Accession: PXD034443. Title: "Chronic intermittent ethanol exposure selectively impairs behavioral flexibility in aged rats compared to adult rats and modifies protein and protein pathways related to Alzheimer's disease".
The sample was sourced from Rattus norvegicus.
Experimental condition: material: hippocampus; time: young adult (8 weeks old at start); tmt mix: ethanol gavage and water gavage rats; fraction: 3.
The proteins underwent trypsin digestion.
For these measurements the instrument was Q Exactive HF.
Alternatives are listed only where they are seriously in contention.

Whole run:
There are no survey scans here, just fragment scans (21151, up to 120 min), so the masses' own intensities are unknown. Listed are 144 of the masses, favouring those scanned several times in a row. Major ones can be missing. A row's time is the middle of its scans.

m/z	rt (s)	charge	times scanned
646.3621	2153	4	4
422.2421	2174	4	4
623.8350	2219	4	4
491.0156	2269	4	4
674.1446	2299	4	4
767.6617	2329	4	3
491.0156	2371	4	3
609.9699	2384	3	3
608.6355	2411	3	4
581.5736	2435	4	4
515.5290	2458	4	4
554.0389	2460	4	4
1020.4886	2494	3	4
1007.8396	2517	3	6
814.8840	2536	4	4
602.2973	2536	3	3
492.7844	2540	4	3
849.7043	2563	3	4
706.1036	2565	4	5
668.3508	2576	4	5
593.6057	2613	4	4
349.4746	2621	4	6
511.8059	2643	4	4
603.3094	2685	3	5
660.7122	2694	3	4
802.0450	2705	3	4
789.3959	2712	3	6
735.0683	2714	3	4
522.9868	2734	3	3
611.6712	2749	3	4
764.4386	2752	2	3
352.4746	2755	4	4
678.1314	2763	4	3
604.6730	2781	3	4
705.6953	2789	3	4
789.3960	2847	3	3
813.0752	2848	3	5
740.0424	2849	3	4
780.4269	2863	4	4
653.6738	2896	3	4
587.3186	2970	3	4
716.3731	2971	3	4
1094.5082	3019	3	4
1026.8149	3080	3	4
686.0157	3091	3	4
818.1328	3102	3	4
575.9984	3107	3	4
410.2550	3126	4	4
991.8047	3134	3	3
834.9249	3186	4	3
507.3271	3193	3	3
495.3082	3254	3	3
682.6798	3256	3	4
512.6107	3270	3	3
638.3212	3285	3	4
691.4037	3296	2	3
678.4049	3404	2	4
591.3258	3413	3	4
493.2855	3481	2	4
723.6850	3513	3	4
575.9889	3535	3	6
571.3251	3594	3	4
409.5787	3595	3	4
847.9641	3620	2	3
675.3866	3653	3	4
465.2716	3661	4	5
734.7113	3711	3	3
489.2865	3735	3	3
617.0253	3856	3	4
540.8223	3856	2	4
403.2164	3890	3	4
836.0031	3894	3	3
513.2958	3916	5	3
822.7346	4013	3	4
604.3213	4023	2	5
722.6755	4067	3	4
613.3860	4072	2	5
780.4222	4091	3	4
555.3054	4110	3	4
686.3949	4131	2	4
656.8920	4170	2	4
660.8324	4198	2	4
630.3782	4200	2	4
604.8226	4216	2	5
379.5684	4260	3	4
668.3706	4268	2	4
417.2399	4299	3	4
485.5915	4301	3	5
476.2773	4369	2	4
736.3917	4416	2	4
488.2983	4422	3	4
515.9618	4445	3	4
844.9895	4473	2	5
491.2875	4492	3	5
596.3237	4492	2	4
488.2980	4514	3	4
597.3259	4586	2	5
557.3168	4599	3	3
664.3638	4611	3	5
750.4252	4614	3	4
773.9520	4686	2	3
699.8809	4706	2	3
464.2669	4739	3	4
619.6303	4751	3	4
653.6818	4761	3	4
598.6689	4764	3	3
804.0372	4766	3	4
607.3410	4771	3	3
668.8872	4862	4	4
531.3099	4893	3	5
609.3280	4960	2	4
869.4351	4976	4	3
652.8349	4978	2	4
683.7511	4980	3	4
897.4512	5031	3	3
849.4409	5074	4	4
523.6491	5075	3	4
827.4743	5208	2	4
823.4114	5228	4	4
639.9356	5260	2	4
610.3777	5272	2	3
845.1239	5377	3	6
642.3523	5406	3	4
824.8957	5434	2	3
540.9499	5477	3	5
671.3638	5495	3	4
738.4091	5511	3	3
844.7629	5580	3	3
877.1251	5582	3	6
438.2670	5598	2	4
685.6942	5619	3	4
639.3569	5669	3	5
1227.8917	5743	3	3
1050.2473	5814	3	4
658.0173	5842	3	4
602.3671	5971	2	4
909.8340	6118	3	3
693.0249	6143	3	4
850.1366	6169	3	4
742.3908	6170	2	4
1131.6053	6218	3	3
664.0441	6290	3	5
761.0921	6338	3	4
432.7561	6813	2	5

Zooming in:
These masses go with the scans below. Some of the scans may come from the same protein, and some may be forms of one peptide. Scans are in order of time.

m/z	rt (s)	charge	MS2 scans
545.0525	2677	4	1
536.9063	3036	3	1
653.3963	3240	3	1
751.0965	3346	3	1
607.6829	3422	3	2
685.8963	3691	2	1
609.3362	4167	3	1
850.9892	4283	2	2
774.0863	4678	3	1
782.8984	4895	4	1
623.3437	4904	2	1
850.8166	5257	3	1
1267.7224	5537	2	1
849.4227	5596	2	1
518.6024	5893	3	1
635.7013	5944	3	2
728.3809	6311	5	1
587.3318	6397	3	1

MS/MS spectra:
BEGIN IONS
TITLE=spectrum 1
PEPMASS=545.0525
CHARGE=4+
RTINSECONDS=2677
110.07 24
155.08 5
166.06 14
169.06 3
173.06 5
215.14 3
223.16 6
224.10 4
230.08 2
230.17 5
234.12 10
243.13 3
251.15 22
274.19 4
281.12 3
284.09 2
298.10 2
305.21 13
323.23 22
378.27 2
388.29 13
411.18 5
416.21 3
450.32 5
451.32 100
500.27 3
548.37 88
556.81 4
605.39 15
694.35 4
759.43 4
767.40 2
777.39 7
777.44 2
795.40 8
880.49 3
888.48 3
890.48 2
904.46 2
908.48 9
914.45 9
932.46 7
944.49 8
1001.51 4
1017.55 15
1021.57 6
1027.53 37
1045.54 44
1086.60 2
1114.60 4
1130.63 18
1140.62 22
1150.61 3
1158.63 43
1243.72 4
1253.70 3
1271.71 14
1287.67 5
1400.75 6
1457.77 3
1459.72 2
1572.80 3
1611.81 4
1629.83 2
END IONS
Peak labels:
- y1, 451.32
- y2, 548.37
- y3, 605.39
- y5, 777.44
- b5, 944.49
- b6, 1045.54
- b7, 1158.63
- b8, 1271.71
- b9, 1400.75
- b10, 1457.77
- b11, 1572.80
- b12, 1629.83
- y5-H2O, 759.43
- y6-H2O, 888.48
- b6-H2O, 1027.53
- b7-H2O, 1140.62
- b8-H2O, 1253.70
- b12-H2O, 1611.81
- a6, 1017.55
- a7, 1130.63
- a8, 1243.72
- int GP, 155.08
- int GD, 173.06
- int TL, 215.14
- int GDG, 230.08
- int LE, 243.13
- int HC(+57.02), 298.10
- immonium H, 110.07
- cleaved tag, 305.21
Proposed peptides:
- (+304.21)-IHC(+57.02)TQTLLEGDGPK(+304.21) (99%)
Source protein: Cellular retinoic acid-binding protein 1 (Crabp1, P62966)

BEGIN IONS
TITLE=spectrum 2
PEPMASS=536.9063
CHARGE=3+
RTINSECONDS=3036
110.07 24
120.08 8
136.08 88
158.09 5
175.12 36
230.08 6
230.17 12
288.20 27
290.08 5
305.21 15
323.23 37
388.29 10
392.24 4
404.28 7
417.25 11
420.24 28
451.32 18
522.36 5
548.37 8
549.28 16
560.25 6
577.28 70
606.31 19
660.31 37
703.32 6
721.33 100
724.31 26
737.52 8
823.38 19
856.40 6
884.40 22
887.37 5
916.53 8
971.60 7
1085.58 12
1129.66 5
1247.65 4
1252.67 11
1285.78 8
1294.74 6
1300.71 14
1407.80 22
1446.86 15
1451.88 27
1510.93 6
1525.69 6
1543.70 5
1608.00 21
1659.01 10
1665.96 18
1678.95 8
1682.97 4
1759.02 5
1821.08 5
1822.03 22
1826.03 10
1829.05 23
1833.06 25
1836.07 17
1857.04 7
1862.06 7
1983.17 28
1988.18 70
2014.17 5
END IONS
Peak labels:
- y1, 175.12
- y2, 288.20
- y3, 417.25
- y4, 577.28
- y5, 724.31
- y6, 887.37
- b1, 420.24
- b2, 549.28
- b3, 606.31
- b4, 721.33
- b5, 884.40
- y1-NH3, 158.09
- y4-NH3, 560.25
- y5-CH4SO, 660.31
- y6-CH4SO, 823.38
- b4-H2O, 703.32
- a5, 856.40
- int C(+57.02)E, 290.08
- immonium Y, 136.08
- cleaved tag, 305.21
Proposed peptides:
- (+304.21)-DEGDYM(+15.99)C(+57.02)ELR as its M+1 isotope (99%)
Source protein: Thy-1 membrane glycoprotein (Thy1, P01830)

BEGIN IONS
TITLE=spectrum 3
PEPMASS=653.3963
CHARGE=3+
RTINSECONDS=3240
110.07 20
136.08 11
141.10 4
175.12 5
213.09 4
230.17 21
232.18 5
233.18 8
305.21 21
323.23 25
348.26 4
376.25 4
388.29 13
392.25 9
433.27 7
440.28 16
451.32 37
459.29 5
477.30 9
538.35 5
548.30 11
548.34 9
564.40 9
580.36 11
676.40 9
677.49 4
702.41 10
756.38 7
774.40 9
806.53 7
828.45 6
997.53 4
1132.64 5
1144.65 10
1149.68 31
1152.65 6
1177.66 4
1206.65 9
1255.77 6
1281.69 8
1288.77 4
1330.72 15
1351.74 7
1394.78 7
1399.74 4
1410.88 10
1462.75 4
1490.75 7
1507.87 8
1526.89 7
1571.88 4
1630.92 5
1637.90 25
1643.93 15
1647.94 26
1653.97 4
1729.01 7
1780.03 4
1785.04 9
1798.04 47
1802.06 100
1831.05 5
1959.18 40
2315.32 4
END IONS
Peak labels:
- y1, 451.32
- y2, 564.40
- y3, 677.49
- y4, 806.53
- y7, 1410.88
- b1, 433.27
- b2, 548.30
- b5, 1152.65
- b6, 1281.69
- b7, 1394.78
- b8, 1507.87
- cleaved tag, 305.21
Proposed peptides:
- (+304.21)-QDGK(+304.21)DEIIK(+304.21) (90%)
Source protein: Cytoplasmic FMR1-interacting protein (Cyfip2, D3ZX82)

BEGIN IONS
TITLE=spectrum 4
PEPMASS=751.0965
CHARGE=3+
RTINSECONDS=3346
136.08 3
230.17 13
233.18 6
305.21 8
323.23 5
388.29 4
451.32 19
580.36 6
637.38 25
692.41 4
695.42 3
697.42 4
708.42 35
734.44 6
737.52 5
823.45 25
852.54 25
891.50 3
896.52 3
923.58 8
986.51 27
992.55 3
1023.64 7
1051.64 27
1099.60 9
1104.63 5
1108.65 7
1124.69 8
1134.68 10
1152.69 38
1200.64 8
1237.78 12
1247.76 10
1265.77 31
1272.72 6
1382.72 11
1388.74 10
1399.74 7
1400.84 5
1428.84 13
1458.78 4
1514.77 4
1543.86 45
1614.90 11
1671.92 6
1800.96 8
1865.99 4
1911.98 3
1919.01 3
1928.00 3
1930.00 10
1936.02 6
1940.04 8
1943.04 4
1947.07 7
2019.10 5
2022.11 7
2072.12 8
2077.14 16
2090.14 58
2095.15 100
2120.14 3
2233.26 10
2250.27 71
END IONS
Peak labels:
- y1, 451.32
- y2, 580.36
- y3, 637.38
- y4, 708.42
- y5, 823.45
- y6, 986.51
- y7, 1099.60
- y8, 1200.64
- y10, 1399.74
- y11, 1514.77
- b1, 737.52
- b2, 852.54
- b3, 923.58
- b4, 1051.64
- b5, 1152.69
- b6, 1265.77
- b7, 1428.84
- b8, 1543.86
- b9, 1614.90
- b10, 1671.92
- b11, 1800.96
- y10-NH3, 1382.72
- b5-H2O, 1134.68
- b6-H2O, 1247.76
- a4, 1023.64
- a5, 1124.69
- a6, 1237.78
- a7, 1400.84
- immonium Y, 136.08
- cleaved tag, 305.21
Proposed peptides:
- (+304.21)-K(+304.21)DAQTLYDAGEK(+304.21) (99%)
Source protein: Annexin A3 (Anxa3, P14669)

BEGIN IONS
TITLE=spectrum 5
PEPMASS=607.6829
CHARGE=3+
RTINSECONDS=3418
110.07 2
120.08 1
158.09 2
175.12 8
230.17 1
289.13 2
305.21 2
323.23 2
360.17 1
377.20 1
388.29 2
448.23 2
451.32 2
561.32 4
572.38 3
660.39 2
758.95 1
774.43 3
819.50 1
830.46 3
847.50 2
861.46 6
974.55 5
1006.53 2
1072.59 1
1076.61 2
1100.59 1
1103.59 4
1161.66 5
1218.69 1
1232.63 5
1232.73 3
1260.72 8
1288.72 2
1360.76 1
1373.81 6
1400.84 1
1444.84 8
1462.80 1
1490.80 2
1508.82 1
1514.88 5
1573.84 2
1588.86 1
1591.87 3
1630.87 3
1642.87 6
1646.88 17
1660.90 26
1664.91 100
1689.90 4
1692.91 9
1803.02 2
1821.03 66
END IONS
Peak labels:
- y1, 175.12
- y3, 377.20
- y4, 448.23
- y5, 561.32
- y6, 660.39
- y7, 774.43
- y8, 861.46
- y9, 974.55
- y10, 1103.59
- y11, 1232.63
- b4, 847.50
- b7, 1161.66
- b8, 1260.72
- b9, 1373.81
- b10, 1444.84
- y1-NH3, 158.09
- y2-NH3, 289.13
- y3-NH3, 360.17
- b2-NH3, 572.38
- a4, 819.50
- a8, 1232.73
- parent, 1821.03
- cleaved tag, 305.21
Proposed peptides:
- (+304.21)-KREELSNVLAAMR (90%)
- K(+304.21)REELSNVLAAMR (10%)
These differ only in where the modification sits.
Source protein: Large ribosomal subunit protein eL36 (Rpl36, P39032)

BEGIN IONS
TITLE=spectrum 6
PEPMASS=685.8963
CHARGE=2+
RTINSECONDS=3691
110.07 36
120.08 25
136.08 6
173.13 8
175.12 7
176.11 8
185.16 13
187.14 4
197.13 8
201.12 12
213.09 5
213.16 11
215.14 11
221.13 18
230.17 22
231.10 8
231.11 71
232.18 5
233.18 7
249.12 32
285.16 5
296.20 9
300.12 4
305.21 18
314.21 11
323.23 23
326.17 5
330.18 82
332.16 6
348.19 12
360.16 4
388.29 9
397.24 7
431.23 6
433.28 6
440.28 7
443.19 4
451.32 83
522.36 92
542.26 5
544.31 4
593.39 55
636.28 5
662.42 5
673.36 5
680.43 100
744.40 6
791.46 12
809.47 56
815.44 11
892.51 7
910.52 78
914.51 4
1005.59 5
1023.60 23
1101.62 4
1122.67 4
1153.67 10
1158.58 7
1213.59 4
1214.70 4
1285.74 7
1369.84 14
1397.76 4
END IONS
Peak labels:
- y1, 451.32
- y2, 522.36
- y3, 593.39
- y4, 680.43
- y5, 809.47
- y6, 910.52
- y7, 1023.60
- y8, 1122.67
- b2, 249.12
- b3, 348.19
- y4-H2O, 662.42
- y5-H2O, 791.46
- y6-H2O, 892.51
- y7-H2O, 1005.59
- b2-H2O, 231.11
- b3-H2O, 330.18
- b5-H2O, 544.31
- b6-H2O, 673.36
- a2, 221.13
- int TV-CO, 173.13
- int VL-CO, 185.16
- int LT-CO, 187.14
- int LT-H2O, 197.13
- int TV, 201.12
- int TE-H2O, 213.09
- int VL, 213.16
- int LT, 215.14
- int TE, 231.10
- int TVL-H2O, 296.20
- int TVL, 314.21
- immonium F, 120.08
- cleaved tag, 305.21
Proposed peptides:
- FTVLTESAAK(+304.21) (99%)
Source protein: Neurofilament light polypeptide (Nefl, P19527)

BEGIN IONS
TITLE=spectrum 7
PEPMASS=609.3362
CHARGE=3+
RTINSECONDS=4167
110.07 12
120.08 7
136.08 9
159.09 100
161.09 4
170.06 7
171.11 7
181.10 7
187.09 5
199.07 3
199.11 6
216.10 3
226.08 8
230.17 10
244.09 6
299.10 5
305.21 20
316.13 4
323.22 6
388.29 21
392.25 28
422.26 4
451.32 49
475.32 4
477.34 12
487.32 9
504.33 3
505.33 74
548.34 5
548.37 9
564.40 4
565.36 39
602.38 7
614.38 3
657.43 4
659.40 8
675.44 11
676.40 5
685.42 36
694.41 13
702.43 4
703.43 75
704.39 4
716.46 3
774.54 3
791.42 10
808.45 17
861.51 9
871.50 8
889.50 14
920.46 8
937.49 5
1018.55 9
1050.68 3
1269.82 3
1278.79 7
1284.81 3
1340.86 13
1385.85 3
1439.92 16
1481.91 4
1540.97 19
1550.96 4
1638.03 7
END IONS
Peak labels:
- y1, 451.32
- y2, 565.36
- y3, 694.41
- y4, 808.45
- y5, 937.49
- b1, 392.25
- b2, 505.33
- b3, 602.38
- b4, 703.43
- b5, 889.50
- b6, 1018.55
- y2-NH3, 548.34
- y3-H2O, 676.40
- y4-NH3, 791.42
- y5-NH3, 920.46
- b2-H2O, 487.32
- b4-H2O, 685.42
- b5-H2O, 871.50
- a2, 477.34
- a4, 675.44
- a5, 861.51
- int PT-CO, 171.11
- int PT-H2O, 181.10
- int PT, 199.11
- int EN-CO, 216.10
- int EN-H2O, 226.08
- int EN, 244.09
- int WE, 316.13
- immonium W, 159.09
- cleaved tag, 305.21
Proposed peptides:
- (+304.21)-SLPTWENENK(+304.21) (99%)
Source protein: Cellular retinoic acid-binding protein 1 (Crabp1, P62966)

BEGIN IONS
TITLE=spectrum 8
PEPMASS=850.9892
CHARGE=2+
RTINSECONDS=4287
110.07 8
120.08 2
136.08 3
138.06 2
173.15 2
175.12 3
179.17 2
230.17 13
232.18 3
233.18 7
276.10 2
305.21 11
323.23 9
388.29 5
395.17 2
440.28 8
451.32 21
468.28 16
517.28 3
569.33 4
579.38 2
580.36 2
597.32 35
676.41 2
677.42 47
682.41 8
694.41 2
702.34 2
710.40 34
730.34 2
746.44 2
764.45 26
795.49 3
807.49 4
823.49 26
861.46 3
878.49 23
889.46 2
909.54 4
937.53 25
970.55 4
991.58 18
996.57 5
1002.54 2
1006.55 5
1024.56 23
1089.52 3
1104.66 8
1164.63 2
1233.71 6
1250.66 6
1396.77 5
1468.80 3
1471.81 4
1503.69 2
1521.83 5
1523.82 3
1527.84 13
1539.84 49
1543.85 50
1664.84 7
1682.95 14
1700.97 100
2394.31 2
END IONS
Peak labels:
- y1, 451.32
- y2, 580.36
- y3, 677.42
- y4, 764.45
- y5, 878.49
- y6, 991.58
- y7, 1104.66
- y8, 1233.71
- b1, 468.28
- b2, 597.32
- b3, 710.40
- b4, 823.49
- b5, 937.53
- b6, 1024.56
- b8, 1250.66
- y4-H2O, 746.44
- y5-NH3, 861.46
- b6-H2O, 1006.55
- a1, 440.28
- a2, 569.33
- a3, 682.41
- a4, 795.49
- a5, 909.54
- a6, 996.57
- parent, 1700.97
- immonium Y, 136.08
- cleaved tag, 305.21
Proposed peptides:
- (+304.21)-YEILNSPEK(+304.21) (99%)
Source protein: 14-3-3 protein zeta/delta (Ywhaz, P63102) (or a close relative)

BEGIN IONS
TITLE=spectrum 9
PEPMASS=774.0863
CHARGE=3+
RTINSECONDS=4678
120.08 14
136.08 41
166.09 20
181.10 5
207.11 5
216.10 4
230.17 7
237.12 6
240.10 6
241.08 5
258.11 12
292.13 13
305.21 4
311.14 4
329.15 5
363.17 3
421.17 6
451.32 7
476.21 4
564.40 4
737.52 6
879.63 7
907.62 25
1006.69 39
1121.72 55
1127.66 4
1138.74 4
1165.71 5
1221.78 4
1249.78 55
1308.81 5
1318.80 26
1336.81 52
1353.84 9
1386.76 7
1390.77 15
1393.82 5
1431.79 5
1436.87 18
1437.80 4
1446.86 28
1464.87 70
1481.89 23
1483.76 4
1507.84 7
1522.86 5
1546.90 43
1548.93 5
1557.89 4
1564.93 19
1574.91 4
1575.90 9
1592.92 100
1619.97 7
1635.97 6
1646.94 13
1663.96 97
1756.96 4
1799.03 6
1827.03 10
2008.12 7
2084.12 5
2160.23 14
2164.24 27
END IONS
Peak labels:
- y1, 166.09
- y2, 237.12
- b1, 737.52
- b3, 907.62
- b4, 1006.69
- b5, 1121.72
- b6, 1249.78
- b7, 1336.81
- b8, 1464.87
- b9, 1592.92
- b10, 1663.96
- b11, 1827.03
- b13, 2084.12
- y4-H2O, 476.21
- b7-H2O, 1318.80
- b8-H2O, 1446.86
- b9-H2O, 1574.91
- b9-NH3, 1575.90
- b10-NH3, 1646.94
- a3, 879.63
- a6, 1221.78
- a7, 1308.81
- a8, 1436.87
- a9, 1564.93
- a10, 1635.97
- a11, 1799.03
- int QS, 216.10
- int QE-H2O, 240.10
- int QE, 258.11
- int YQ, 292.13
- int QEA-H2O, 311.14
- int QEA, 329.15
- int QAY, 363.17
- int YQE, 421.17
- immonium F, 120.08
- immonium Y, 136.08
- cleaved tag, 305.21
Proposed peptides:
- (+304.21)-K(+304.21)GIVDQSQQAYQEAF (99%)
Source protein: 14-3-3 protein zeta/delta (Ywhaz, P63102)

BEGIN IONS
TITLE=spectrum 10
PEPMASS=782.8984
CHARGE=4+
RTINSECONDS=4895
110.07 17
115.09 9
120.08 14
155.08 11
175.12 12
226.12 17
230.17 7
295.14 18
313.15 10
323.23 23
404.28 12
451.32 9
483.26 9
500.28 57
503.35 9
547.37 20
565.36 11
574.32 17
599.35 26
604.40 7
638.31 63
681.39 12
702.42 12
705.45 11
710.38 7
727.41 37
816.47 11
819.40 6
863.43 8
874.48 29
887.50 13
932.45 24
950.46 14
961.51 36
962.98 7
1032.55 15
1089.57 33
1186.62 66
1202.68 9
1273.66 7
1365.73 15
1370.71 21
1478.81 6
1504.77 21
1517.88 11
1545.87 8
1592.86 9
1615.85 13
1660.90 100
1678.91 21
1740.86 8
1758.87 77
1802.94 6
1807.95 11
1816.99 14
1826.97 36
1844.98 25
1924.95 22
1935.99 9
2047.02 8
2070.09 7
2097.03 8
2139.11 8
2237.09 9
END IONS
Peak labels:
- y1, 451.32
- y2, 565.36
- y3, 702.42
- y4, 816.47
- y5, 887.50
- y9, 1365.73
- y10, 1478.81
- y11, 1592.86
- y12+++, 574.32
- y13, 1807.95
- y16++, 1089.57
- b3, 638.31
- b5, 863.43
- b6, 950.46
- y15-H2O, 2047.02
- b6-H2O, 932.45
- int PQS-H2O, 295.14
- int PQS, 313.15
- immonium H, 110.07
- immonium F, 120.08
Proposed peptides:
- (+304.21)-M(+15.99)ADPQSIQESQNLSMFLANHNK(+304.21) as its M+1 isotope (90%)
Source protein: a variant or close relative of Cytoplasmic FMR1-interacting protein (Cyfip2, D3ZX82)

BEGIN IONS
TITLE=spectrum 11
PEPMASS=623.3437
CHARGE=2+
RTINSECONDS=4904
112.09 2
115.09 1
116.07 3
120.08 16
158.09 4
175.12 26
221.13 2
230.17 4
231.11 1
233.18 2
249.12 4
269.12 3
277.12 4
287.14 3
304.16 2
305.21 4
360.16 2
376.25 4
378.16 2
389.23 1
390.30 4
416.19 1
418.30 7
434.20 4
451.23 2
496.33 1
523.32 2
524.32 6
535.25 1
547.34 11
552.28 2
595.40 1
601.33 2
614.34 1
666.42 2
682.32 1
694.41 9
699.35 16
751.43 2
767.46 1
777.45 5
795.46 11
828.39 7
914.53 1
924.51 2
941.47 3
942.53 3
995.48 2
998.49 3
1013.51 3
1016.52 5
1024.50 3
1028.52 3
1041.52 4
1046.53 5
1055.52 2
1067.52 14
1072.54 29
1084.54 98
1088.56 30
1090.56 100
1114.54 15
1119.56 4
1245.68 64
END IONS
Peak labels:
- y1, 175.12
- y2, 304.16
- y3, 451.23
- y4, 552.28
- y5, 699.35
- y6, 828.39
- b1, 418.30
- b2, 547.34
- b3, 694.41
- b4, 795.46
- b5, 942.53
- y1-NH3, 158.09
- y2-NH3, 287.14
- y3-NH3, 434.20
- y4-NH3, 535.25
- y5-NH3, 682.32
- b4-H2O, 777.45
- b5-H2O, 924.51
- a1, 390.30
- a3, 666.42
- a4, 767.46
- a5, 914.53
- parent-H2O++, 614.34
- parent, 1245.68
- int EFT-H2O, 360.16
- int EFT, 378.16
- immonium R-NH3, 112.09
- immonium F, 120.08
- cleaved tag, 305.21
Proposed peptides:
- (+304.21)-IEFTFER (99%)
Source protein: AP-1 complex subunit gamma (Ap1g1, A0A8I5Y697)

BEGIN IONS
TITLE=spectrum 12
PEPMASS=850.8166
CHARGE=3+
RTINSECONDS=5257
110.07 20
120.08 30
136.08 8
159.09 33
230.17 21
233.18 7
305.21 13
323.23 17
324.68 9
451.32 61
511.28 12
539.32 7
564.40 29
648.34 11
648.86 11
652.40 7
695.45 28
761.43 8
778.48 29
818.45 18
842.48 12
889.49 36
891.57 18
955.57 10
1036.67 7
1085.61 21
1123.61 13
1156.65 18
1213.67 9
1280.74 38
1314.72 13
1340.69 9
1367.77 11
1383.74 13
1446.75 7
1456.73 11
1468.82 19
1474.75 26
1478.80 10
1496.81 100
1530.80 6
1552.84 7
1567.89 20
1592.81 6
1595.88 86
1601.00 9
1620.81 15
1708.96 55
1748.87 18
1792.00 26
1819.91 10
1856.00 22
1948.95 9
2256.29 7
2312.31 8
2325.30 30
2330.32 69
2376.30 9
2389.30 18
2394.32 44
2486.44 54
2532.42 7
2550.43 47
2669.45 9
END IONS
Peak labels:
- y1, 451.32
- y2, 564.40
- y3, 695.45
- y4, 842.48
- y5, 955.57
- b4, 1036.67
- b6, 1280.74
- b7, 1367.77
- b8, 1496.81
- b9, 1595.88
- b10, 1708.96
- b11, 1856.00
- y4-CH4SO, 778.48
- y5-CH4SO, 891.57
- b8-H2O, 1478.80
- b11-CH4SO, 1792.00
- a8, 1468.82
- a9, 1567.89
- parent, 2550.43
- cleaved tag, 305.21
Proposed peptides:
- (+304.21)-GK(+304.21)IEEDSEVLM(+15.99)MIK(+304.21) (98%)
Source protein: Protein CutA (Cuta, Q6MGD0)

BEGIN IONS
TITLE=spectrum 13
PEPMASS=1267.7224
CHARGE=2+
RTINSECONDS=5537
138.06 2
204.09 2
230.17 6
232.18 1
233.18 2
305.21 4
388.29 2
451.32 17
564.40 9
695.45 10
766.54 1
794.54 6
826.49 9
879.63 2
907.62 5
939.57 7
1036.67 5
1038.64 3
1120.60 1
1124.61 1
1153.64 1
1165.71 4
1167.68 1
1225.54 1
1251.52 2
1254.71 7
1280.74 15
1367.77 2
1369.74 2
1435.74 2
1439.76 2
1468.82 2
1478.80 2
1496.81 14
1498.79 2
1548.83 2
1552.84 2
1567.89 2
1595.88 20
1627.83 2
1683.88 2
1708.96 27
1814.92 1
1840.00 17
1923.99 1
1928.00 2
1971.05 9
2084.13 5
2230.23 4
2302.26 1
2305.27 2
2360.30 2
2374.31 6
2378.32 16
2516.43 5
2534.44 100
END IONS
Relative to scan 12, the neutral mass is about 16.00 Da lighter. Shared peaks include that scan's b6, b7, b8, b9, b10, y1, y2 and y3. Moved by the same mass: that scan's b11 to 1840.00, y4 to 826.49, y5 to 939.57.
Peak labels:
- y1, 451.32
- y2, 564.40
- y3, 695.45
- y4, 826.49
- y5, 939.57
- y6, 1038.64
- y7, 1167.68
- y8, 1254.71
- y9, 1369.74
- y10, 1498.79
- y11, 1627.83
- b2, 794.54
- b3, 907.62
- b4, 1036.67
- b5, 1165.71
- b6, 1280.74
- b7, 1367.77
- b8, 1496.81
- b9, 1595.88
- b10, 1708.96
- b11, 1840.00
- b12, 1971.05
- b13, 2084.13
- b8-H2O, 1478.80
- a2, 766.54
- a3, 879.63
- a8, 1468.82
- a9, 1567.89
- parent, 2534.44
- cleaved tag, 305.21
Proposed peptides:
- (+304.21)-GK(+304.21)IEEDSEVLMMIK(+304.21) (99%)
Source protein: Protein CutA (Cuta, Q6MGD0)

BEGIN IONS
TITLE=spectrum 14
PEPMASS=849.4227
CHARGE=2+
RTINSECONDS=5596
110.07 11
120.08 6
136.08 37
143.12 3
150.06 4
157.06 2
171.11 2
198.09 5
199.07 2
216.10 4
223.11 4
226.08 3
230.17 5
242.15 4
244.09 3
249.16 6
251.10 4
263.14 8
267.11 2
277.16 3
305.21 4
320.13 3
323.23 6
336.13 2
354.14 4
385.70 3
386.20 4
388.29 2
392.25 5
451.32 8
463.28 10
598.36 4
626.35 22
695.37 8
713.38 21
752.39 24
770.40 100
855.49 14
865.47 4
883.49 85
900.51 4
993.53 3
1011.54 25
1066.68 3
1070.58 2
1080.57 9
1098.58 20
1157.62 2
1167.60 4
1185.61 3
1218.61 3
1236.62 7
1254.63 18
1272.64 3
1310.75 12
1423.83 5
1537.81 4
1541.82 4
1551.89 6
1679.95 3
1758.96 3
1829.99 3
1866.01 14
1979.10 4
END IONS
Peak labels:
- y1, 150.06
- y2, 263.14
- b1, 392.25
- b2, 463.28
- b3, 626.35
- b4, 713.38
- b5, 770.40
- b6, 883.49
- b7, 1011.54
- b8, 1098.58
- b9, 1185.61
- b10, 1272.64
- b4-H2O, 695.37
- b5-H2O, 752.39
- b6-H2O, 865.47
- b7-H2O, 993.53
- b8-H2O, 1080.57
- b9-H2O, 1167.60
- b10-H2O, 1254.63
- a3, 598.36
- a6, 855.49
- a8, 1070.58
- a9, 1157.62
- int GL-CO, 143.12
- int GL, 171.11
- int QS-H2O, 198.09
- int QS, 216.10
- int YS-CO, 223.11
- int LQ, 242.15
- int YL-CO, 249.16
- int YS, 251.10
- int YL, 277.16
- int SGLQ, 386.20
- immonium Y, 136.08
- cleaved tag, 305.21
Proposed peptides:
- (+304.21)-SAYSGLQSSSYLM (99%)
Source protein: Neurofilament light polypeptide (Nefl, P19527)

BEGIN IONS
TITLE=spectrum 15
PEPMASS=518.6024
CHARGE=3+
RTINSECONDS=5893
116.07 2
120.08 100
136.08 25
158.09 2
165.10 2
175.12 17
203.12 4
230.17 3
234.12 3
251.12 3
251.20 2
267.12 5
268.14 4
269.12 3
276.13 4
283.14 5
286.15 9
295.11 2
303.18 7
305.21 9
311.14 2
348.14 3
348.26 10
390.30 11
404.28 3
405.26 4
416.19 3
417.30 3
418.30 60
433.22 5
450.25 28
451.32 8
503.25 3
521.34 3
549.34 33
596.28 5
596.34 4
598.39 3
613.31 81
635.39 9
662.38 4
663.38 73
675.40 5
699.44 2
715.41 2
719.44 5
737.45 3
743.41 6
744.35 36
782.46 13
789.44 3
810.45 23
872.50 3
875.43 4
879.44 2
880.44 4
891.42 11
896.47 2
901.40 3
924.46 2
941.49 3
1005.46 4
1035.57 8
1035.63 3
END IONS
Peak labels:
- y1, 175.12
- y2, 303.18
- y3, 450.25
- y4, 613.31
- y5, 744.35
- y6, 891.42
- y7, 1005.46
- b1, 418.30
- b2, 549.34
- b3, 663.38
- b4, 810.45
- b5, 941.49
- y1-NH3, 158.09
- y2-NH3, 286.15
- y3-NH3, 433.22
- y4-NH3, 596.28
- b5-NH3, 924.46
- a1, 390.30
- a2, 521.34
- a3, 635.39
- a4, 782.46
- int MY-CO, 267.12
- int FQ, 276.13
- int YF-CO, 283.14
- int MY, 295.11
- int YF, 311.14
- immonium F, 120.08
- immonium Y, 136.08
- cleaved tag, 305.21
Proposed peptides:
- (+304.21)-LMNFMYFQR (99%)
Source protein: a variant or close relative of Cytoplasmic FMR1-interacting protein (Cyfip2, D3ZX82)

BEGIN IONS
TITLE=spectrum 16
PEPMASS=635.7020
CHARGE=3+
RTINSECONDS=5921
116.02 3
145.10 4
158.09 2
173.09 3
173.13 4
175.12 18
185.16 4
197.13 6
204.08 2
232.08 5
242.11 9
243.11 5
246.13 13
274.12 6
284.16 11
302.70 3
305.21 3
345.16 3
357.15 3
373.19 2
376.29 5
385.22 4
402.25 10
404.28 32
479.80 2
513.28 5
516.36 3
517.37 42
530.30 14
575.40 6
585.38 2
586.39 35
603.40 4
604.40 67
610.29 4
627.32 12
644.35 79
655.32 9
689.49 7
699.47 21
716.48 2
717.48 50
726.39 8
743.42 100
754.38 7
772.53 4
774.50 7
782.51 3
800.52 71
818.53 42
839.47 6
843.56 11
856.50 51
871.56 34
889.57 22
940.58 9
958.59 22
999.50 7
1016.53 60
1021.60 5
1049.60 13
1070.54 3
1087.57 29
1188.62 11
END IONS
Peak labels:
- y1, 175.12
- y3, 402.25
- y4, 530.30
- y5, 644.35
- y6, 743.42
- y7, 856.50
- y8, 1016.53
- y9, 1087.57
- y10, 1188.62
- b1, 404.28
- b2, 517.37
- b3, 604.40
- b4, 717.48
- b5, 818.53
- b6, 889.57
- b7, 1049.60
- y1-NH3, 158.09
- y3-NH3, 385.22
- y4-NH3, 513.28
- y5-NH3, 627.32
- y6-NH3, 726.39
- y7-NH3, 839.47
- y8-NH3, 999.50
- y9-NH3, 1070.54
- b3-H2O, 586.39
- b4-H2O, 699.47
- b5-H2O, 800.52
- b6-H2O, 871.56
- a1, 376.29
- a4, 689.49
- a7, 1021.60
- int TA-CO, 145.10
- int TA, 173.09
- int AC(+57.02)-CO, 204.08
- int AC(+57.02), 232.08
- int NQ, 243.11
- int C(+57.02)L-CO, 246.13
- int C(+57.02)L, 274.12
- int AC(+57.02)L, 345.16
- int NQN, 357.15
- int C(+57.02)LV, 373.19
- cleaved tag, 305.21
Proposed peptides:
- (+304.21)-VISLTAC(+57.02)LVNQNLR (99%)
Source protein: Thy-1 membrane glycoprotein (Thy1, P01830)

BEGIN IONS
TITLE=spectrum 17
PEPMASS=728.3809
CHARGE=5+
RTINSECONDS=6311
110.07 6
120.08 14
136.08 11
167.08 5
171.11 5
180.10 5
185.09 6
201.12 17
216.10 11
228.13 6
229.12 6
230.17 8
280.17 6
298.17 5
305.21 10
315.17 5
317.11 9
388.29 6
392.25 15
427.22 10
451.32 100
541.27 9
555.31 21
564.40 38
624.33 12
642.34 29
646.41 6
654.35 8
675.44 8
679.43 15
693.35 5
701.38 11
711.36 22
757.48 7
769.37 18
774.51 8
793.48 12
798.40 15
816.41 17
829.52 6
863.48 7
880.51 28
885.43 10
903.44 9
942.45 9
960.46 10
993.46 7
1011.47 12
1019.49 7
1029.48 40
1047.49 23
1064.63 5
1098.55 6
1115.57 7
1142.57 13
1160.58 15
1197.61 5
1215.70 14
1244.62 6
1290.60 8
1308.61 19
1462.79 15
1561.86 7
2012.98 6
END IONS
Peak labels:
- y1, 451.32
- y2, 564.40
- y3, 679.43
- y4, 793.48
- y5, 880.51
- y7, 1064.63
- b1, 392.25
- b2, 555.31
- b3, 642.34
- b5, 816.41
- b6, 903.44
- b7, 960.46
- b8, 1047.49
- b9, 1160.58
- y5-NH3, 863.48
- b3-H2O, 624.33
- b4-H2O, 711.36
- b5-H2O, 798.40
- b6-H2O, 885.43
- b7-H2O, 942.45
- b8-H2O, 1029.48
- b9-H2O, 1142.57
- a8, 1019.49
- int PS-H2O, 167.08
- int VA, 171.11
- int PS, 185.09
- int SL, 201.12
- int SQ, 216.10
- int NL, 228.13
- int LD, 229.12
- int SQV, 315.17
- int SND, 317.11
- int PSLE, 427.22
- int PSLEN, 541.27
- int PSLENL, 654.35
- immonium Y, 136.08
- cleaved tag, 305.21
Proposed peptides:
- (+304.21)-SYSSSSGSLM(+15.99)PSLENLDLSQVAAISNDLK(+304.21) (99%)
Source protein: Neurofilament light polypeptide (Nefl, P19527)

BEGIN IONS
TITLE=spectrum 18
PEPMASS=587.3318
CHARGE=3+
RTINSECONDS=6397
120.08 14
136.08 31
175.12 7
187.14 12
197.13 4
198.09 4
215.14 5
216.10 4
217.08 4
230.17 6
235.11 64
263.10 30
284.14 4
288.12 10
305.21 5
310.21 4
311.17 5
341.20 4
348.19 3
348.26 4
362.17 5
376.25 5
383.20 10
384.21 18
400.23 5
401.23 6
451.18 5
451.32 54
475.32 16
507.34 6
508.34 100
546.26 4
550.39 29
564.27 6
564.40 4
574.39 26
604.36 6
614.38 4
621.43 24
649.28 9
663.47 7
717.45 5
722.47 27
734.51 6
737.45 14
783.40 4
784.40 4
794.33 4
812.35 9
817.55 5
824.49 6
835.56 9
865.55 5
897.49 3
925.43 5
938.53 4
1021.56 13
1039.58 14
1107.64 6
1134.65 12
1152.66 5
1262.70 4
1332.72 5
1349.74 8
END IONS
Peak labels:
- y1, 451.32
- y2, 508.34
- y3, 621.43
- y4, 722.47
- y5, 835.56
- b2, 263.10
- b3, 362.17
- b6, 649.28
- b7, 812.35
- b8, 925.43
- y5-H2O, 817.55
- b7-H2O, 794.33
- a2, 235.11
- int LT-CO, 187.14
- int LT-H2O, 197.13
- int LT, 215.14
- int SE, 217.08
- int SEA, 288.12
- int AYL, 348.19
- int SEAY, 451.18
- immonium F, 120.08
- immonium Y, 136.08
- cleaved tag, 305.21
Proposed peptides:
- DFVSEAYLLTLGK(+304.21) (50%)
- DFVSEAYLITLGK(+304.21) (50%)
Mass alone cannot separate the I and L versions.
Source protein: Cytoplasmic FMR1-interacting protein (Cyfip2, D3ZX82)

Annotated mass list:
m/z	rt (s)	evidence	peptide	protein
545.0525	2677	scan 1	(+304.21)-IHC(+57.02)TQTLLEGDGPK(+304.21)	Crabp1
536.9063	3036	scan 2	(+304.21)-DEGDYM(+15.99)C(+57.02)ELR as its M+1 isotope	Thy1
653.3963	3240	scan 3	(+304.21)-QDGK(+304.21)DEIIK(+304.21)	Cyfip2
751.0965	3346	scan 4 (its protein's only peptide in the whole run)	(+304.21)-K(+304.21)DAQTLYDAGEK(+304.21)	Anxa3 (rests on one peptide)
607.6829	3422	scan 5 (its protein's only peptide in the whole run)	(+304.21)-KREELSNVLAAMR (site uncertain)	Rpl36 (rests on one peptide)
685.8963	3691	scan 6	FTVLTESAAK(+304.21)	Nefl
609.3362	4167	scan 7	(+304.21)-SLPTWENENK(+304.21)	Crabp1
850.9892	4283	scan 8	(+304.21)-YEILNSPEK(+304.21)	Ywhaz (or a close relative)
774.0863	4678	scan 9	(+304.21)-K(+304.21)GIVDQSQQAYQEAF	Ywhaz
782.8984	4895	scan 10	(+304.21)-M(+15.99)ADPQSIQESQNLSMFLANHNK(+304.21) as its M+1 isotope	a variant or close relative of Cyfip2
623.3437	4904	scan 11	(+304.21)-IEFTFER	Ap1g1
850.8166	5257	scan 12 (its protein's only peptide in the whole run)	(+304.21)-GK(+304.21)IEEDSEVLM(+15.99)MIK(+304.21)	Cuta (rests on one peptide)
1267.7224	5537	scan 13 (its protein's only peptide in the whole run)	(+304.21)-GK(+304.21)IEEDSEVLMMIK(+304.21)	Cuta (rests on one peptide)
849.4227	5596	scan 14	(+304.21)-SAYSGLQSSSYLM	Nefl
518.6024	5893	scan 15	(+304.21)-LMNFMYFQR	a variant or close relative of Cyfip2
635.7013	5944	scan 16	(+304.21)-VISLTAC(+57.02)LVNQNLR	Thy1
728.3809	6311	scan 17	(+304.21)-SYSSSSGSLM(+15.99)PSLENLDLSQVAAISNDLK(+304.21)	Nefl
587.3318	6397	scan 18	DFVSEAYLLTLGK(+304.21) (I or L uncertain)	Cyfip2

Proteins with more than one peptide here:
- Scans 1 and 7: 2 peptides of Cellular retinoic acid-binding protein 1 (Crabp1, P62966). These scans cover residues 84-107 of its 137 residues.
- Scans 2 and 16: 2 peptides of Thy-1 membrane glycoprotein (Thy1, P01830). These scans cover residues 22-35 and 98-107 of its 161 residues.
- Scans 3, 10, 15 and 18: 4 peptides of Cytoplasmic FMR1-interacting protein (Cyfip2, D3ZX82) or of its close relatives.
- Scans 6, 14 and 17: 3 peptides of Neurofilament light polypeptide (Nefl, P19527). These scans cover residues 56-84, 285-294 and 423-435 of its 542 residues.
- Scans 8 and 9: 2 peptides of 14-3-3 protein zeta/delta (Ywhaz, P63102). These scans cover residues 139-153 and 179-187 of its 245 residues. 1 of the peptides could also come from a close relative.